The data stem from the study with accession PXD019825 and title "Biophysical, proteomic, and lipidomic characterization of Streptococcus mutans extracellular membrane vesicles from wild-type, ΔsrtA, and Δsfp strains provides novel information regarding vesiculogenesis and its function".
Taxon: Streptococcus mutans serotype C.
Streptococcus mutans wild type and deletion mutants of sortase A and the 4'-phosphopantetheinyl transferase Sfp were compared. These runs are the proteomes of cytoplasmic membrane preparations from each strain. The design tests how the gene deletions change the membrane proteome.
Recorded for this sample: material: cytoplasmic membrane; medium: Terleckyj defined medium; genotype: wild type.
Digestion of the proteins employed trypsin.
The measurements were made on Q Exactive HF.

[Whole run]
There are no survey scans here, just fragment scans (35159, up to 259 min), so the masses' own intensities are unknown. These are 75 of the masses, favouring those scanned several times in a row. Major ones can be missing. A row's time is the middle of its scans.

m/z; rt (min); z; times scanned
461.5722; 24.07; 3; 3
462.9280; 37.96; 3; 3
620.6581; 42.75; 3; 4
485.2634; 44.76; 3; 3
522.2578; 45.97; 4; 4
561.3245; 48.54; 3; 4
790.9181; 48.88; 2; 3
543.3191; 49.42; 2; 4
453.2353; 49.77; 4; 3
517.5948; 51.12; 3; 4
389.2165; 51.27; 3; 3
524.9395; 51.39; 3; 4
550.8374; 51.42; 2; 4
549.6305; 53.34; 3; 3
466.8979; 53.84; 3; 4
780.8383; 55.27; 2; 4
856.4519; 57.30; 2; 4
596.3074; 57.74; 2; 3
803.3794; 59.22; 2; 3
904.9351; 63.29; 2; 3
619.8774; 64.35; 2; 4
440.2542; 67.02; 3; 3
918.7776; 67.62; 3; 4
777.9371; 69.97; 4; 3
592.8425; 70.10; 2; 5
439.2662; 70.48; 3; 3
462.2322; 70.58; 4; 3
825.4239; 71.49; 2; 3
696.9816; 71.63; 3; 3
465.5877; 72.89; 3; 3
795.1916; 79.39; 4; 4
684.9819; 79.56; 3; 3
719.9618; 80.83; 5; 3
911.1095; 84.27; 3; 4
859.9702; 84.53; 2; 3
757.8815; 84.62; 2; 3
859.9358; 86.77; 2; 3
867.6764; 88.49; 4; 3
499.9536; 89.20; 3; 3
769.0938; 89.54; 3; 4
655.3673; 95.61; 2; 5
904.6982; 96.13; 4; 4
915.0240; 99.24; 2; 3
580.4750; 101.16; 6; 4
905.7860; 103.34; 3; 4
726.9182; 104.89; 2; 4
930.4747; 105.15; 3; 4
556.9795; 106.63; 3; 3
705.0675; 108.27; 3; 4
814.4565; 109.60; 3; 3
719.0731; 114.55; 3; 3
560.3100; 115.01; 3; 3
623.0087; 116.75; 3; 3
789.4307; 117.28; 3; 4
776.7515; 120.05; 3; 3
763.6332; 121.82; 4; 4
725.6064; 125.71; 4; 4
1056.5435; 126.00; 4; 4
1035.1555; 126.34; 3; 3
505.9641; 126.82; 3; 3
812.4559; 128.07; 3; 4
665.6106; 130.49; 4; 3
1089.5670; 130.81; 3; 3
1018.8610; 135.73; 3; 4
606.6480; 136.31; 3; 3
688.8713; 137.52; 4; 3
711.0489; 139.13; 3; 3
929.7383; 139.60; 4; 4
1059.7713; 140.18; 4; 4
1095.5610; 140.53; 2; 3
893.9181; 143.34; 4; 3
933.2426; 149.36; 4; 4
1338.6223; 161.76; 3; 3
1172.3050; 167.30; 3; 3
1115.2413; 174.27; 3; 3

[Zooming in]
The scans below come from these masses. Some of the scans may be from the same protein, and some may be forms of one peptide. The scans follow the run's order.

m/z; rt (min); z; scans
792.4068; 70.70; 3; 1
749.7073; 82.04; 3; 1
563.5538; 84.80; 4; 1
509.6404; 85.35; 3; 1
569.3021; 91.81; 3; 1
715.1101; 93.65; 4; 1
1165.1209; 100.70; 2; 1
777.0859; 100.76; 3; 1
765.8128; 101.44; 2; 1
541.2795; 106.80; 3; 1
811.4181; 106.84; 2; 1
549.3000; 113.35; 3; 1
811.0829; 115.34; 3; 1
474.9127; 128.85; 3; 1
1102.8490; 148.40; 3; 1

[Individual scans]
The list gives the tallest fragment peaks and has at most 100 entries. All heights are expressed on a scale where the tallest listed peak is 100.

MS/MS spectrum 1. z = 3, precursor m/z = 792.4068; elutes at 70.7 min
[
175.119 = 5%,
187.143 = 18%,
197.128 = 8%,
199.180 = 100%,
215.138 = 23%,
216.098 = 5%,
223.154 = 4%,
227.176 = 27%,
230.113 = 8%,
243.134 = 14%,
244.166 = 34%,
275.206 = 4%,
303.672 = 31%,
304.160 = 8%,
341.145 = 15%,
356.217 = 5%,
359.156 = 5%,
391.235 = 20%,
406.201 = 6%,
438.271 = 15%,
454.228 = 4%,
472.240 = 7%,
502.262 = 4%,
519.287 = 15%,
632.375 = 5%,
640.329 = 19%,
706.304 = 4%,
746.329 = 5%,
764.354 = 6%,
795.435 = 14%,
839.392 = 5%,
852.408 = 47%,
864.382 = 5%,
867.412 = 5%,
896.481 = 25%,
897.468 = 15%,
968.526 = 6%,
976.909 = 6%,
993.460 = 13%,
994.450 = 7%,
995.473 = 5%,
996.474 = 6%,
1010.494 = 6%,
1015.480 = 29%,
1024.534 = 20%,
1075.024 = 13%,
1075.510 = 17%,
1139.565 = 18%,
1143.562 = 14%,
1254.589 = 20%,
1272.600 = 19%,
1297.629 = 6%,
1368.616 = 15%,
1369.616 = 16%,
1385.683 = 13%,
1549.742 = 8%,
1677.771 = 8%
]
Potential peptides:
1. LLETQLEYIEKYPDSDYKK, 0.99
Ion assignments: 199.180: a2 | 215.138: internal LE-CO | 227.176: b2 | 230.113: internal TQ | 243.134: internal LE | 275.206: y2 | 341.145: internal ETQ-H2O | 356.217: b3 | 359.156: internal ETQ | 438.271: y3 | 472.240: internal LETQ | 640.329: y5 | 706.304: internal PDSDYK | 839.392: y13++ | 852.408: y7 | 1010.494: y16++ | 1015.480: y8 | 1075.024: y17++ | 1143.562: y9 | 1254.589: y10-H2O | 1272.600: y10 | 1385.683: y11 | 1677.771: y13

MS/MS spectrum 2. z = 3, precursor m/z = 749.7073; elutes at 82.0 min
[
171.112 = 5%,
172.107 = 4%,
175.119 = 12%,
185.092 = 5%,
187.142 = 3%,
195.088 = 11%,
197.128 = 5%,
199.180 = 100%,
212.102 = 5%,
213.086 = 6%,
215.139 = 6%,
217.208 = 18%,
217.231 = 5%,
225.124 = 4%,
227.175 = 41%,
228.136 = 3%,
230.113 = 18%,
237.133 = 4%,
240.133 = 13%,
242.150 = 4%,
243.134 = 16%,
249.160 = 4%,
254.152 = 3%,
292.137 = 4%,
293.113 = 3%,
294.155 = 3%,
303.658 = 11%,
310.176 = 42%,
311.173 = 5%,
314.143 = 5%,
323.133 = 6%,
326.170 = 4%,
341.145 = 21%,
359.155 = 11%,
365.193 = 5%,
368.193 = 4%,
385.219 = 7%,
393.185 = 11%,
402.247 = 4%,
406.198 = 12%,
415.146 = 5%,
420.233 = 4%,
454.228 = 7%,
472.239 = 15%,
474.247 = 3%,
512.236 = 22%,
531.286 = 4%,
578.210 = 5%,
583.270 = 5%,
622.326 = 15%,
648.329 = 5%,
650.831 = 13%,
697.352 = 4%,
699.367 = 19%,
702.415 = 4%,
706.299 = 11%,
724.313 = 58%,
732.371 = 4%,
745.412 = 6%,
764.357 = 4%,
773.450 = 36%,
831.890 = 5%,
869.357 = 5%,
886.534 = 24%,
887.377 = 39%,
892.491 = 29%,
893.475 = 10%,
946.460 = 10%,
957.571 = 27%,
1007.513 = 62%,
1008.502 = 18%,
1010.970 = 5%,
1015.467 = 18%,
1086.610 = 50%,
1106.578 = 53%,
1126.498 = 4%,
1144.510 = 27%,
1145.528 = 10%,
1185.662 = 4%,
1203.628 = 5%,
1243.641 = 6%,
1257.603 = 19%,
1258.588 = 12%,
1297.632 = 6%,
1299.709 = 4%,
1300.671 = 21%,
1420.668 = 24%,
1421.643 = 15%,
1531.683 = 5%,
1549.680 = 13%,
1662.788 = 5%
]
Compared with scan 1, the neutral mass is about 128.10 Da lighter. Recurring here: scan 1's b2. Shifted by that mass: scan 1's y3 to 310.176 (y2 here), y5 to 512.236 (y4 here), y7 to 724.313 (y6 here), y8 to 887.377 (y7 here), y9 to 1015.467 (y8 here).
Potential peptides:
1. LLETQLEYIEKYPDSDYK, 0.99
Ion assignments: 199.180: a2 | 227.175: b2 | 310.176: y2 | 341.145: internal ETQ-H2O | 359.155: internal ETQ | 406.198: internal LEY | 415.146: internal PDSD | 472.239: internal LETQ | 512.236: y4 | 578.210: internal PDSDY | 706.299: y6-H2O | 724.313: y6 | 831.890: y13++ | 869.357: y7-H2O | 887.377: y7 | 946.460: y15++ | 1010.970: y16++ | 1015.467: y8 | 1126.498: y9-H2O | 1144.510: y9 | 1257.603: y10 | 1420.668: y11 | 1531.683: y12-H2O | 1549.680: y12 | 1662.788: y13

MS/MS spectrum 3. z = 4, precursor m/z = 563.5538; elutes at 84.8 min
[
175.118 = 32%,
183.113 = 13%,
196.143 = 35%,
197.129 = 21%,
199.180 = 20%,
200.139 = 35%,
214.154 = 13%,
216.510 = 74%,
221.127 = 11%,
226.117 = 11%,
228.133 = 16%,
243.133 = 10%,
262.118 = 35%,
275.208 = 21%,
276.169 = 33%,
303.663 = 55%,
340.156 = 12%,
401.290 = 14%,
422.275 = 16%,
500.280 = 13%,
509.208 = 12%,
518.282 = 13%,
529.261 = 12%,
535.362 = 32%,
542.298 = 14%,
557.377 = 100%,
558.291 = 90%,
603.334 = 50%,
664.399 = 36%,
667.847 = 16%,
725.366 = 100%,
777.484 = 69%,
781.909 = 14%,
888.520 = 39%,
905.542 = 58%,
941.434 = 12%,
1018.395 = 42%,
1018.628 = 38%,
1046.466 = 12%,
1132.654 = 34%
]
Potential peptides:
1. INKDAVDDTFNIQLELFKK, 0.99
Ion assignments: 200.139: a2 | 228.133: b2 | 275.208: y2 | 422.275: y3 | 535.362: y4 | 542.298: b5 | 664.399: y5 | 777.484: y6 | 888.520: y7-NH3 | 905.542: y7 | 1018.628: y8 | 1132.654: y9

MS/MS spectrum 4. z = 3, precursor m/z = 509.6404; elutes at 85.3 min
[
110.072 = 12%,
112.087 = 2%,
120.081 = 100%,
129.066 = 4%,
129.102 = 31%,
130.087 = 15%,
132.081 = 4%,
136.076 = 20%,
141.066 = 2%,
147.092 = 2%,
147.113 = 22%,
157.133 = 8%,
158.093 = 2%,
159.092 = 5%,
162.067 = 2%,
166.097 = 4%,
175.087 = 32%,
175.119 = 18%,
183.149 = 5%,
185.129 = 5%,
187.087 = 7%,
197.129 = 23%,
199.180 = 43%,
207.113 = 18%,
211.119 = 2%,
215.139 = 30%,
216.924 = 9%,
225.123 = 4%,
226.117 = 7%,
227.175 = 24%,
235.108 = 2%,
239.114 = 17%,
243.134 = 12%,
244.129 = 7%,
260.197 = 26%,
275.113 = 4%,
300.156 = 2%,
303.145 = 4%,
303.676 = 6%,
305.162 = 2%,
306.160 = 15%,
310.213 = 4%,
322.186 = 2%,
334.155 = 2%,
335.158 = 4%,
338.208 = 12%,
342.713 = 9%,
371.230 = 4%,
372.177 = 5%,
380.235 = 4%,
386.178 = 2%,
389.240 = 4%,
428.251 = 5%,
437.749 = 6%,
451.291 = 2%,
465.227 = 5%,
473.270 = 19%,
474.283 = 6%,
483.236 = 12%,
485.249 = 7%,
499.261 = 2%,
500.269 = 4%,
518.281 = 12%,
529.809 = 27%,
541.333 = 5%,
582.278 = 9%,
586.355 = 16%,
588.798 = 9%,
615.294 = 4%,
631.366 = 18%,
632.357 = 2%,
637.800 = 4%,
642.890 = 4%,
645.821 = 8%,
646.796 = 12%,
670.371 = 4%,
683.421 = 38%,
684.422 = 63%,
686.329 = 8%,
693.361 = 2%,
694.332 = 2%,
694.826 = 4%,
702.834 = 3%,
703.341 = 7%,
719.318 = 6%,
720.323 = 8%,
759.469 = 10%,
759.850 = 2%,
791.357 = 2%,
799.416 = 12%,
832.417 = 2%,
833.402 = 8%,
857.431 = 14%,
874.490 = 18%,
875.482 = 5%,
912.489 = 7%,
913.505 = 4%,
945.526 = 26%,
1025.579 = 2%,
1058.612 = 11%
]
Potential peptides:
1. ELLLLADKIEEIK, 0.99
Ion assignments: 129.102: y1-H2O | 130.087: y1-NH3 | 147.113: y1 | 215.139: a2 | 225.123: b2-H2O | 243.134: b2 | 260.197: y2 | 300.156: internal LAD | 338.208: b3-H2O | 371.230: y3-H2O | 372.177: internal IEE | 380.235: y6++ | 389.240: y3 | 428.251: internal LADK | 437.749: y7++ | 451.291: b4-H2O | 473.270: y8++ | 500.269: y4-H2O | 518.281: y4 | 529.809: y9++ | 586.355: y10++ | 631.366: y5 | 642.890: y11++ | 759.469: y6 | 874.490: y7 | 945.526: y8 | 1058.612: y9

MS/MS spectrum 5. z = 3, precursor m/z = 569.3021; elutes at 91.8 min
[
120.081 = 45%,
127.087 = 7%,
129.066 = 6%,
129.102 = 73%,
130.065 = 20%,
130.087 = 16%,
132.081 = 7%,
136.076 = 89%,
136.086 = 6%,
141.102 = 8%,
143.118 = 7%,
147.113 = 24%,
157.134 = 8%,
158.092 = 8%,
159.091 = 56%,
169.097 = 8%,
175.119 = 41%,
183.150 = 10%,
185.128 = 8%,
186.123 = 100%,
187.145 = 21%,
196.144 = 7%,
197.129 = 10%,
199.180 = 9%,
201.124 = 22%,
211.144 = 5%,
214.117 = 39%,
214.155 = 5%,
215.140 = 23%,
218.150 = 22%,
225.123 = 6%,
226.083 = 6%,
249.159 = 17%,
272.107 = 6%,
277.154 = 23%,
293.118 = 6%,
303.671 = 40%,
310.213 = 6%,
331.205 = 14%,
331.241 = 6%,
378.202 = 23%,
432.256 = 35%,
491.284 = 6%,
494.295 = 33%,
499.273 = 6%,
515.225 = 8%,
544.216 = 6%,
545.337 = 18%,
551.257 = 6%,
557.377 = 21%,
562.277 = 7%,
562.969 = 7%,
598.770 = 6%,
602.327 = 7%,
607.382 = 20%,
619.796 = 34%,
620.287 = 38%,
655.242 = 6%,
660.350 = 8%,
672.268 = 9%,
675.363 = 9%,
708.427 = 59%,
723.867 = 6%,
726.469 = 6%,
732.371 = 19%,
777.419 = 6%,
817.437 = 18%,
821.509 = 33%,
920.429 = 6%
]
Potential peptides:
1. NVWDNQQITIYLAK, 0.99
Ion assignments: 129.102: y1-H2O | 130.087: y1-NH3 | 136.076: imm(Y) | 147.113: y1 | 159.091: imm(W) | 186.123: a2 | 201.124: y2-NH3 | 214.117: b2 | 218.150: y2 | 378.202: internal TIY | 491.284: internal ITIY | 494.295: y4 | 515.225: b4 | 544.216: internal WDNQ | 607.382: y5 | 708.427: y6 | 821.509: y7

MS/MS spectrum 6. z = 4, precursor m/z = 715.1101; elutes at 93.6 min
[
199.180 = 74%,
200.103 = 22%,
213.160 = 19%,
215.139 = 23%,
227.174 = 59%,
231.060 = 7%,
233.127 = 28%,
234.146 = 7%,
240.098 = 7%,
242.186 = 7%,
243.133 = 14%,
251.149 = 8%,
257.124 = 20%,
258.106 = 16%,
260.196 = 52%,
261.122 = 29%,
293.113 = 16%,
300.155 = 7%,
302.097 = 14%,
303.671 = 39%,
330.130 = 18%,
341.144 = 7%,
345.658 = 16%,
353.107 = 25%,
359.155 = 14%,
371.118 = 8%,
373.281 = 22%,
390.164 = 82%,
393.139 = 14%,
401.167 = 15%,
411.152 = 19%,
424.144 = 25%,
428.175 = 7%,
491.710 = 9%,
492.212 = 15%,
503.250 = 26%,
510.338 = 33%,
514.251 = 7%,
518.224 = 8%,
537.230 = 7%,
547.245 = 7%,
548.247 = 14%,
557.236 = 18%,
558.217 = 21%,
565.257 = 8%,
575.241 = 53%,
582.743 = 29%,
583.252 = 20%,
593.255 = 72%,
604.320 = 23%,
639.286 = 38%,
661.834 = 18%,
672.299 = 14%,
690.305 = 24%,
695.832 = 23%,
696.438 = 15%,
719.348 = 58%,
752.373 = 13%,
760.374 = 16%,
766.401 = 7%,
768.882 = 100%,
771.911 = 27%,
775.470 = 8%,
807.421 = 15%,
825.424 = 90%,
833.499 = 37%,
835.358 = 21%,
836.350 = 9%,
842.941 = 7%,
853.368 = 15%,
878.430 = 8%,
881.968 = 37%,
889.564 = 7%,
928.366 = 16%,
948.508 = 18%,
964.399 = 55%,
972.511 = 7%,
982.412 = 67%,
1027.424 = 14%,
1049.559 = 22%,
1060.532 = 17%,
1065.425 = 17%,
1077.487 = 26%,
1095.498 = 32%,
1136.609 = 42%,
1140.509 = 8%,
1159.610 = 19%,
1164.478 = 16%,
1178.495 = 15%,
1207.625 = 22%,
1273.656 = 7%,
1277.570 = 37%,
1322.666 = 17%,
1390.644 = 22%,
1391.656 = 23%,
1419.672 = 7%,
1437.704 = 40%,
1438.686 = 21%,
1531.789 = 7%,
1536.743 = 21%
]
Potential peptides:
1. QETSFPYEIIIVDDASTDHSVHIIK, 0.99
Ion assignments: 199.180: internal II-CO | 213.160: internal IV | 215.139: internal EI-CO | 227.174: internal II | 231.060: internal DD | 233.127: internal PY-CO | 240.098: b2-H2O | 242.186: y2-H2O | 243.133: internal EI | 251.149: internal HI | 258.106: b2 | 260.196: y2 | 261.122: internal PY | 293.113: internal YE | 302.097: internal DDA | 330.130: internal VDD | 341.144: b3-H2O | 359.155: b3 | 373.281: y3 | 390.164: internal PYE | 401.167: internal VDDA | 428.175: b4-H2O | 503.250: internal PYEI | 510.338: y4 | 537.230: internal FPYE | 565.257: a5 | 575.241: b5-H2O | 593.255: b5 | 604.320: y11++ | 661.834: y12++ | 672.299: b6-H2O | 690.305: b6 | 696.438: y6 | 719.348: y13++ | 760.374: y14-NH3++ | 768.882: y14++ | 825.424: y15++ | 833.499: y7 | 835.358: b7-H2O | 836.350: b7-NH3 | 853.368: b7 | 881.968: y16++ | 948.508: y8 | 964.399: b8-H2O | 982.412: b8 | 1049.559: y9 | 1077.487: b9-H2O | 1095.498: b9 | 1136.609: y10 | 1207.625: y11 | 1322.666: y12 | 1419.672: y13-H2O | 1437.704: y13 | 1536.743: y14

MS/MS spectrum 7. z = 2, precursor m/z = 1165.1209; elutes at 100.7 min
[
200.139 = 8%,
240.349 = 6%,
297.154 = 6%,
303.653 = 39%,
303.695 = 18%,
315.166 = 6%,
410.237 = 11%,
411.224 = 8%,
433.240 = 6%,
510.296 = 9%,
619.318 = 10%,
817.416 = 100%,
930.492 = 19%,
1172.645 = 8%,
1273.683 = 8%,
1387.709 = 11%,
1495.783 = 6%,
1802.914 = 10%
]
Potential peptides:
1. QVSLVNTTVNTELLPTWTNAK, 0.90
Ion assignments: 200.139: a2 | 297.154: b3-H2O | 315.166: b3 | 410.237: b4-H2O | 411.224: b4-NH3 | 433.240: y4 | 510.296: b5-NH3 | 619.318: y5 | 817.416: y7 | 930.492: y8 | 1172.645: y10 | 1273.683: y11 | 1387.709: y12 | 1495.783: b14-NH3 | 1802.914: y16

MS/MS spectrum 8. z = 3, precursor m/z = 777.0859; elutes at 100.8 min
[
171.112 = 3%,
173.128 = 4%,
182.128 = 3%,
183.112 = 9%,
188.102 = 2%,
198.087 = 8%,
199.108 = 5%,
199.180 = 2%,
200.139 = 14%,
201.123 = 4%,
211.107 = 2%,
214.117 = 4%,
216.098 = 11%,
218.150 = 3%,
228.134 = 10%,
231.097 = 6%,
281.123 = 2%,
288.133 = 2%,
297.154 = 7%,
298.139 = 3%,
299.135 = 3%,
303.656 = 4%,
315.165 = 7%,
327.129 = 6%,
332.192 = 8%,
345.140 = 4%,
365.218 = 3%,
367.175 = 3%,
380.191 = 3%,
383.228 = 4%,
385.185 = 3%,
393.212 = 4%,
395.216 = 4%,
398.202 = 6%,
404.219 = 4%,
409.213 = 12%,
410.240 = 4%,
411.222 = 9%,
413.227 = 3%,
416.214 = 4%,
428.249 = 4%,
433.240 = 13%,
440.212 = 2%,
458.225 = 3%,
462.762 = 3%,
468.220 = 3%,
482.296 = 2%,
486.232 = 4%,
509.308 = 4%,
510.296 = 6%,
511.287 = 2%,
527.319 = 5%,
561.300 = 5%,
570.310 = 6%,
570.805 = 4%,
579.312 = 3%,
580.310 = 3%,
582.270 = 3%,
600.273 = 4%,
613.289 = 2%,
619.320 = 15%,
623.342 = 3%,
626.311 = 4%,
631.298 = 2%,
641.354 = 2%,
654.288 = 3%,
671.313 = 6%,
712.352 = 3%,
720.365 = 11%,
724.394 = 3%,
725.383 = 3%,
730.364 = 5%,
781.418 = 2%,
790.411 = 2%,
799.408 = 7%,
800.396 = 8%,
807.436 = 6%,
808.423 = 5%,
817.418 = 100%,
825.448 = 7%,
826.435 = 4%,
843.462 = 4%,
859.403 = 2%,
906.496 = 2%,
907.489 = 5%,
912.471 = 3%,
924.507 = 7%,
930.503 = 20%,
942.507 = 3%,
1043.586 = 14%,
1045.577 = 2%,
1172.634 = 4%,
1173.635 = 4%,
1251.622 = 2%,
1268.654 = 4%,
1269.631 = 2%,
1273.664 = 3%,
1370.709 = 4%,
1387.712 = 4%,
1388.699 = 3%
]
The same neutral mass as scan 7, at another charge and at about the same time. Recurring here: that scan's b3, y4, y5, y7, y8, y10, y11 and y12.
Potential peptides:
1. QVSLVNTTVNTELLPTWTNAK, 0.99
Ion assignments: 171.112: internal PT-CO | 188.102: internal NT-CO | 198.087: internal NT-H2O | 199.108: internal PT | 200.139: a2 | 201.123: y2-NH3 | 211.107: b2-NH3 | 214.117: internal VN | 216.098: internal NT | 218.150: y2 | 228.134: b2 | 231.097: internal TE | 288.133: internal TW | 297.154: b3-H2O | 298.139: b3-NH3 | 315.165: b3 | 327.129: internal NTE-H2O | 332.192: y3 | 345.140: internal NTE | 367.175: internal PTW-H2O | 385.185: internal PTW | 409.213: y7++ | 410.240: b4-H2O | 411.222: b4-NH3 | 416.214: y4-NH3 | 428.249: b4 | 433.240: y4 | 458.225: internal NTEL | 486.232: internal PTWT | 509.308: b5-H2O | 510.296: b5-NH3 | 527.319: b5 | 600.273: internal PTWTN | 619.320: y5 | 623.342: b6-H2O | 641.354: b6 | 671.313: internal PTWTNA | 720.365: y6 | 724.394: b7-H2O | 725.383: b7-NH3 | 799.408: y7-H2O | 800.396: y7-NH3 | 817.418: y7 | 825.448: b8-H2O | 826.435: b8-NH3 | 843.462: b8 | 924.507: b9-H2O | 930.503: y8 | 1043.586: y9 | 1172.634: y10 | 1173.635: y10 M+1 | 1268.654: b12-H2O | 1269.631: b12-NH3 | 1273.664: y11 | 1387.712: y12

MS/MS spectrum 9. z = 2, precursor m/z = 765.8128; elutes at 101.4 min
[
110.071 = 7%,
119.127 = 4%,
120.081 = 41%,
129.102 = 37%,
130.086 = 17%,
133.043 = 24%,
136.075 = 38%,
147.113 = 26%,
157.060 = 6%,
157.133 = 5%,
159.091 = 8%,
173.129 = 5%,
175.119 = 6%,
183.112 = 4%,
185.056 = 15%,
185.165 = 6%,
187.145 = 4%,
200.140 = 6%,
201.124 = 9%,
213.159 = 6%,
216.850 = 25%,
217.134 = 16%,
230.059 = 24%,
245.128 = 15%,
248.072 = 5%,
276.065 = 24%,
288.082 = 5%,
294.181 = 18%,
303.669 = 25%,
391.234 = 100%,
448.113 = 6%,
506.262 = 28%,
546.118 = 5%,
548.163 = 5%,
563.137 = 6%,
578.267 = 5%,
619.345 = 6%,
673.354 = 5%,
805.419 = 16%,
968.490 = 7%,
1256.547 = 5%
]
Potential peptides:
1. C(cam)DGDDYWIDPFK, 0.99
Ion assignments: 120.081: imm(F) | 129.102: y1-H2O | 130.086: y1-NH3 | 133.043: a1 | 136.075: imm(Y) | 147.113: y1 | 159.091: imm(W) | 217.134: internal PF-CO | 245.128: internal PF | 248.072: a2 | 276.065: b2 | 288.082: internal DGD | 294.181: y2 | 391.234: y3 | 448.113: b4 | 506.262: y4 | 563.137: b5 | 619.345: y5 | 805.419: y6 | 968.490: y7

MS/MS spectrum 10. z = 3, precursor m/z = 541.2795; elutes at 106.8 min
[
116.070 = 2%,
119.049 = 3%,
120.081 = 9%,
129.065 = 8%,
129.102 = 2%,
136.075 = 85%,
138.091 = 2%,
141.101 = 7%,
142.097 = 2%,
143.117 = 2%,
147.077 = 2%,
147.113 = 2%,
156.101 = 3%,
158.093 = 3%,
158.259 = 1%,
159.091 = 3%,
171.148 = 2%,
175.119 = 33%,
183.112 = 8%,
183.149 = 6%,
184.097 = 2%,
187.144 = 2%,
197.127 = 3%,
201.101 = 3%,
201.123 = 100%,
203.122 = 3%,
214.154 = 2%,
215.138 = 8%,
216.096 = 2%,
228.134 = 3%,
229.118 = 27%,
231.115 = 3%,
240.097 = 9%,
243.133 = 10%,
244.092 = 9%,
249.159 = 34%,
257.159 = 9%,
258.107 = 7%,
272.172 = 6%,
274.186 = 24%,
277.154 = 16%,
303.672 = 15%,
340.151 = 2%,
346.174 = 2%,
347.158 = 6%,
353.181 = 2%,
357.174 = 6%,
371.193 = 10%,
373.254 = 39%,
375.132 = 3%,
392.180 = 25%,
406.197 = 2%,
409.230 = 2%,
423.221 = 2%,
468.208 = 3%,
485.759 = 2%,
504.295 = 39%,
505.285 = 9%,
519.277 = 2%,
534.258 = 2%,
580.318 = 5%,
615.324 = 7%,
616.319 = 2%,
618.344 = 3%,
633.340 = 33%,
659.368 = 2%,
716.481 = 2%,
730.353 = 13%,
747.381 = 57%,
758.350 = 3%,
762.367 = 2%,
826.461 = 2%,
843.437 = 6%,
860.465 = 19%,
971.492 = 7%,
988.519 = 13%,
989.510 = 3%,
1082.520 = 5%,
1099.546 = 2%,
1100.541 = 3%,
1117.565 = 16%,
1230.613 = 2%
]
Potential peptides:
1. DLYLEQLNEMVVR, 0.99
Ion assignments: 136.075: imm(Y) | 158.093: y1-NH3 | 175.119: y1 | 201.123: a2 | 203.122: internal MV-CO | 215.138: internal LE-CO | 216.096: internal NE-CO | 228.134: internal LN | 229.118: b2 | 231.115: internal MV | 240.097: internal EQ-H2O | 243.133: internal LE | 244.092: internal NE | 249.159: internal LY-CO | 257.159: y2-NH3 | 258.107: internal EQ | 274.186: y2 | 277.154: internal LY | 353.181: internal LEQ-H2O | 357.174: internal LNE | 371.193: internal LEQ | 373.254: y3 | 375.132: internal NEM | 392.180: b3 | 406.197: internal YLE | 485.759: y8-H2O++ | 504.295: y4 | 519.277: internal LYLE | 534.258: internal YLEQ | 615.324: y5-H2O | 616.319: y5-NH3 | 633.340: y5 | 730.353: y6-NH3 | 747.381: y6 | 762.367: b6 | 843.437: y7-NH3 | 860.465: y7 | 971.492: b8-H2O | 988.519: y8 | 1099.546: y9-H2O | 1100.541: y9-H2O M+1 | 1117.565: y9

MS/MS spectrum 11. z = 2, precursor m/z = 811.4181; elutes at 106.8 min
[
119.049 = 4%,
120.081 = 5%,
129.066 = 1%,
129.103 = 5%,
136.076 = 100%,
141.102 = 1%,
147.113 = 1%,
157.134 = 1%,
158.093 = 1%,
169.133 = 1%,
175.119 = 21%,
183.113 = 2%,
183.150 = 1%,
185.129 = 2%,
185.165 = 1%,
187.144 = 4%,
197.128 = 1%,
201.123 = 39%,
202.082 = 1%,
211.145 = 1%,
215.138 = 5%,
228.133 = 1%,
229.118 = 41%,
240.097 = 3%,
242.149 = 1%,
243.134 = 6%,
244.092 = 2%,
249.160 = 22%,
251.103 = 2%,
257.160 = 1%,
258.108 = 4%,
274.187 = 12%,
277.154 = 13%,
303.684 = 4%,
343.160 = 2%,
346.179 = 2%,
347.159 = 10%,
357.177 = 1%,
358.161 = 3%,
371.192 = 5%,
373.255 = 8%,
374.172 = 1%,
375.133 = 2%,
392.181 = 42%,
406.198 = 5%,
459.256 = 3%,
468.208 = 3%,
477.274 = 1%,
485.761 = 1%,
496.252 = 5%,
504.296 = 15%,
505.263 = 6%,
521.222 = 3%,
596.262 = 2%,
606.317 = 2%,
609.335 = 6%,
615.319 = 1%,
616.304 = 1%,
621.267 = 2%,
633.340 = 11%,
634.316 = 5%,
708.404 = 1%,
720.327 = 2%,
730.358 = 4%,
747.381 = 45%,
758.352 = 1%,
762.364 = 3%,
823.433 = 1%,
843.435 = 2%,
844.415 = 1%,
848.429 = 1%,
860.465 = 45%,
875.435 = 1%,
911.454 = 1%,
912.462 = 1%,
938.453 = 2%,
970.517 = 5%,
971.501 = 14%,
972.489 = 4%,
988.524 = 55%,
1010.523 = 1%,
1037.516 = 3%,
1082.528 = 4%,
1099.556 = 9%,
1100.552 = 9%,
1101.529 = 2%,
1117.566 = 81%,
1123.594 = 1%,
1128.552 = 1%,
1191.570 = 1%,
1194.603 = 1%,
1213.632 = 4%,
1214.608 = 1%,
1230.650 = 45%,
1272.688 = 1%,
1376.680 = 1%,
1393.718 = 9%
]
Same neutral mass as scan 10, at another charge and at about the same time. Shared peaks include that scan's y2, y3, y4, y5, y6, y7, y8 and y9.
Potential peptides:
1. DLYLEQLNEMVVR, 0.99
Ion assignments: 136.076: imm(Y) | 158.093: y1-NH3 | 175.119: y1 | 201.123: a2 | 215.138: internal LE-CO | 228.133: internal LN | 229.118: b2 | 240.097: internal EQ-H2O | 242.149: internal QL | 243.134: internal LE | 244.092: internal NE | 249.160: internal LY-CO | 257.160: y2-NH3 | 258.108: internal EQ | 274.187: y2 | 277.154: internal LY | 357.177: internal LNE | 371.192: internal LEQ | 373.255: y3 | 374.172: b3-H2O | 375.133: internal NEM | 392.181: b3 | 406.198: internal YLE | 477.274: a4 | 485.761: y8-H2O++ | 504.296: y4 | 505.263: b4 | 633.340: y5 | 730.358: y6-NH3 | 747.381: y6 | 762.364: b6 | 843.435: y7-NH3 | 860.465: y7 | 970.517: y8-H2O | 988.524: y8 | 1099.556: y9-H2O | 1100.552: y9-H2O M+1 | 1117.566: y9 | 1213.632: y10-NH3 | 1230.650: y10 | 1376.680: y11-NH3 | 1393.718: y11

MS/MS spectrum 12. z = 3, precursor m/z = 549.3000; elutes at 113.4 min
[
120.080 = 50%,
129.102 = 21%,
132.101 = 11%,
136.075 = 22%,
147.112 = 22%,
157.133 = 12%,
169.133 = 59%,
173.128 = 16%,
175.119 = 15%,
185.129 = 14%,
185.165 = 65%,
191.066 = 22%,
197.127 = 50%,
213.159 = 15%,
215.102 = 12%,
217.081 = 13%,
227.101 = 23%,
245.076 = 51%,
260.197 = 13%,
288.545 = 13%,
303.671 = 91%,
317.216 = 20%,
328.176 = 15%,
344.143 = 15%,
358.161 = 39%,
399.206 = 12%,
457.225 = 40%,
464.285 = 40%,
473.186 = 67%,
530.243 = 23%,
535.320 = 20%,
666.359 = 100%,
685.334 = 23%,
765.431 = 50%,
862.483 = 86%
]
Potential peptides:
1. IVDELDVPVMAFGLK, 0.99
Ion assignments: 120.080: imm(F) | 129.102: y1-H2O | 147.112: y1 | 169.133: internal VP-CO | 185.165: a2 | 197.127: internal VP | 213.159: b2 | 215.102: internal VD | 217.081: internal DE-CO | 245.076: internal DE | 260.197: y2 | 317.216: y3 | 344.143: internal VDE | 358.161: internal DEL | 399.206: internal PVMA | 457.225: b4 | 464.285: y4 | 473.186: internal DELD | 535.320: y5 | 666.359: y6 | 685.334: b6 | 765.431: y7 | 862.483: y8

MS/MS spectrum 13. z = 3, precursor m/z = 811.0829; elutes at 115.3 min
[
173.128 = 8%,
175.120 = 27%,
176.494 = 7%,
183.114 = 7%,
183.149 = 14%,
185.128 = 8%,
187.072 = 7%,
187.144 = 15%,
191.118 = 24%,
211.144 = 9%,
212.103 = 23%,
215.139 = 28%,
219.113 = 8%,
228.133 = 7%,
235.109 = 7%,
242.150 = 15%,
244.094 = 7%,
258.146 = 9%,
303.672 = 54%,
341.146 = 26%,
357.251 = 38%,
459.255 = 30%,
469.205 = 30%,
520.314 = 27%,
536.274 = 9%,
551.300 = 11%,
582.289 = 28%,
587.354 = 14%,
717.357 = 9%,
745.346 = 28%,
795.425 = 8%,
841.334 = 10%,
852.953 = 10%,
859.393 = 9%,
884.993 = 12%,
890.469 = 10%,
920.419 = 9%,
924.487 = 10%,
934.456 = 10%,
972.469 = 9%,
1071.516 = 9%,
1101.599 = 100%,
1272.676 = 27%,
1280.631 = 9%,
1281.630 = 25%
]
Potential peptides: no confident match

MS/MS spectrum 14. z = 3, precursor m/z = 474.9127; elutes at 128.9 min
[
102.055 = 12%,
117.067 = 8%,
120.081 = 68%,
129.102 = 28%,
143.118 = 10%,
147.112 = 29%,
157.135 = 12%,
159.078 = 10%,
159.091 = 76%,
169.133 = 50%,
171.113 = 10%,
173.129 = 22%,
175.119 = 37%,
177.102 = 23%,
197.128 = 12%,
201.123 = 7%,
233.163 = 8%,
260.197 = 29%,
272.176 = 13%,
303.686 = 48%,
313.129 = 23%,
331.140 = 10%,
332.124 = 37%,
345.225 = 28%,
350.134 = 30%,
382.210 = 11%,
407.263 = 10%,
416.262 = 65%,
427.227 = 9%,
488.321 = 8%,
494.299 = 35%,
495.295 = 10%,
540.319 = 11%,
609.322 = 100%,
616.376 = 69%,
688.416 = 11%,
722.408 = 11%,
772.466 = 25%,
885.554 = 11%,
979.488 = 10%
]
Potential peptides:
1. GSWIGEAIDSFLK, 0.99
Ion assignments: 102.055: imm(E) | 117.067: a2 | 120.081: imm(F) | 129.102: y1-H2O | 147.112: y1 | 159.091: imm(W) | 260.197: y2 | 313.129: b3-H2O | 331.140: b3 | 332.124: internal DSF-H2O | 350.134: internal DSF | 407.263: y3 | 494.299: y4 | 609.322: y5 | 722.408: y6
Likely also present: LGANAILGVSIAVAR (3+, m/z 475.62): 171.113: b2 | 175.119: y1 | 345.225: y3 | 416.262: y4 | 427.227: b5 | 616.376: y6 | 772.466: y8 | 885.554: y9

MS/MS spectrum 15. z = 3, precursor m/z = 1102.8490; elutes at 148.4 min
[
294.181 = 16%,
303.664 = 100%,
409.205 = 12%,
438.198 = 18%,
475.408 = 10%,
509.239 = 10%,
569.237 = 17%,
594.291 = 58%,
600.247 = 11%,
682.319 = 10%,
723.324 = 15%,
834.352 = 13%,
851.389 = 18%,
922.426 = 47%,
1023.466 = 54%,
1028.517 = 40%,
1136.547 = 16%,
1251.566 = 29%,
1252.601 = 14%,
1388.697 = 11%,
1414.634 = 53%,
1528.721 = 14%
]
Potential peptides:
1. VFGYSYYFIAPDPQMIYDLTAQEGQDFK, 0.90
Ion assignments: 294.181: y2 | 409.205: y3 | 438.198: internal PDPQ | 569.237: internal PDPQM | 594.291: y5 | 682.319: internal PDPQMI | 723.324: y6 | 834.352: y7-NH3 | 851.389: y7 | 922.426: y8 | 1023.466: y9 | 1136.547: y10 | 1251.566: y11 | 1414.634: y12

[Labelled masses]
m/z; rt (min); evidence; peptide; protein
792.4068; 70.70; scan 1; LLETQLEYIEKYPDSDYKK; Glycosyltransferase (A0AAX1K4J5)
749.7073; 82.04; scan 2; LLETQLEYIEKYPDSDYK; Glycosyltransferase (A0AAX1K4J5)
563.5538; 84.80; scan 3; INKDAVDDTFNIQLELFKK; Glycosyltransferase (A0AAX1K4J5)
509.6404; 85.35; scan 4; ELLLLADKIEEIK; tdk
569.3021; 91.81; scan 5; NVWDNQQITIYLAK; Glycosyltransferase (A0AAX1K4J5)
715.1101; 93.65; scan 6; QETSFPYEIIIVDDASTDHSVHIIK; Glycosyltransferase (A0AAX1K4J5)
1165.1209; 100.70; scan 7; QVSLVNTTVNTELLPTWTNAK; Glycosyltransferase (A0AAX1K4J5)
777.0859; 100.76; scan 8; QVSLVNTTVNTELLPTWTNAK; Glycosyltransferase (A0AAX1K4J5)
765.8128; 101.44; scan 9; C(cam)DGDDYWIDPFK; Glycosyltransferase (A0AAX1K4J5)
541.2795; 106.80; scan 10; DLYLEQLNEMVVR; Glycosyltransferase (A0AAX1K4J5)
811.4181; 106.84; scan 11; DLYLEQLNEMVVR; Glycosyltransferase (A0AAX1K4J5)
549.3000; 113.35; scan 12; IVDELDVPVMAFGLK; tdk
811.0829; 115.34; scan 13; not assigned; -
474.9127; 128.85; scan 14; GSWIGEAIDSFLK; Glycosyltransferase (A0AAX1K4J5)
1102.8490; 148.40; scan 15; VFGYSYYFIAPDPQMIYDLTAQEGQDFK; Glycosyltransferase (A0AAX1K4J5)

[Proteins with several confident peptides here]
- Scans 1, 2, 3, 5, 6, 7, 8, 9, 10, 11, 14 and 15: 10 peptides of Glycosyltransferase (IGS65_003980, A0AAX1K4J5). These scans cover residues 14-51, 91-102, 178-196, 232-250, 272-285, 331-379 and 429-441 of its 465 residues.
- Scans 4 and 12: 2 peptides of Thymidine kinase (tdk, Q8DU63). These scans cover residues 104-118 and 131-143 of its 194 residues.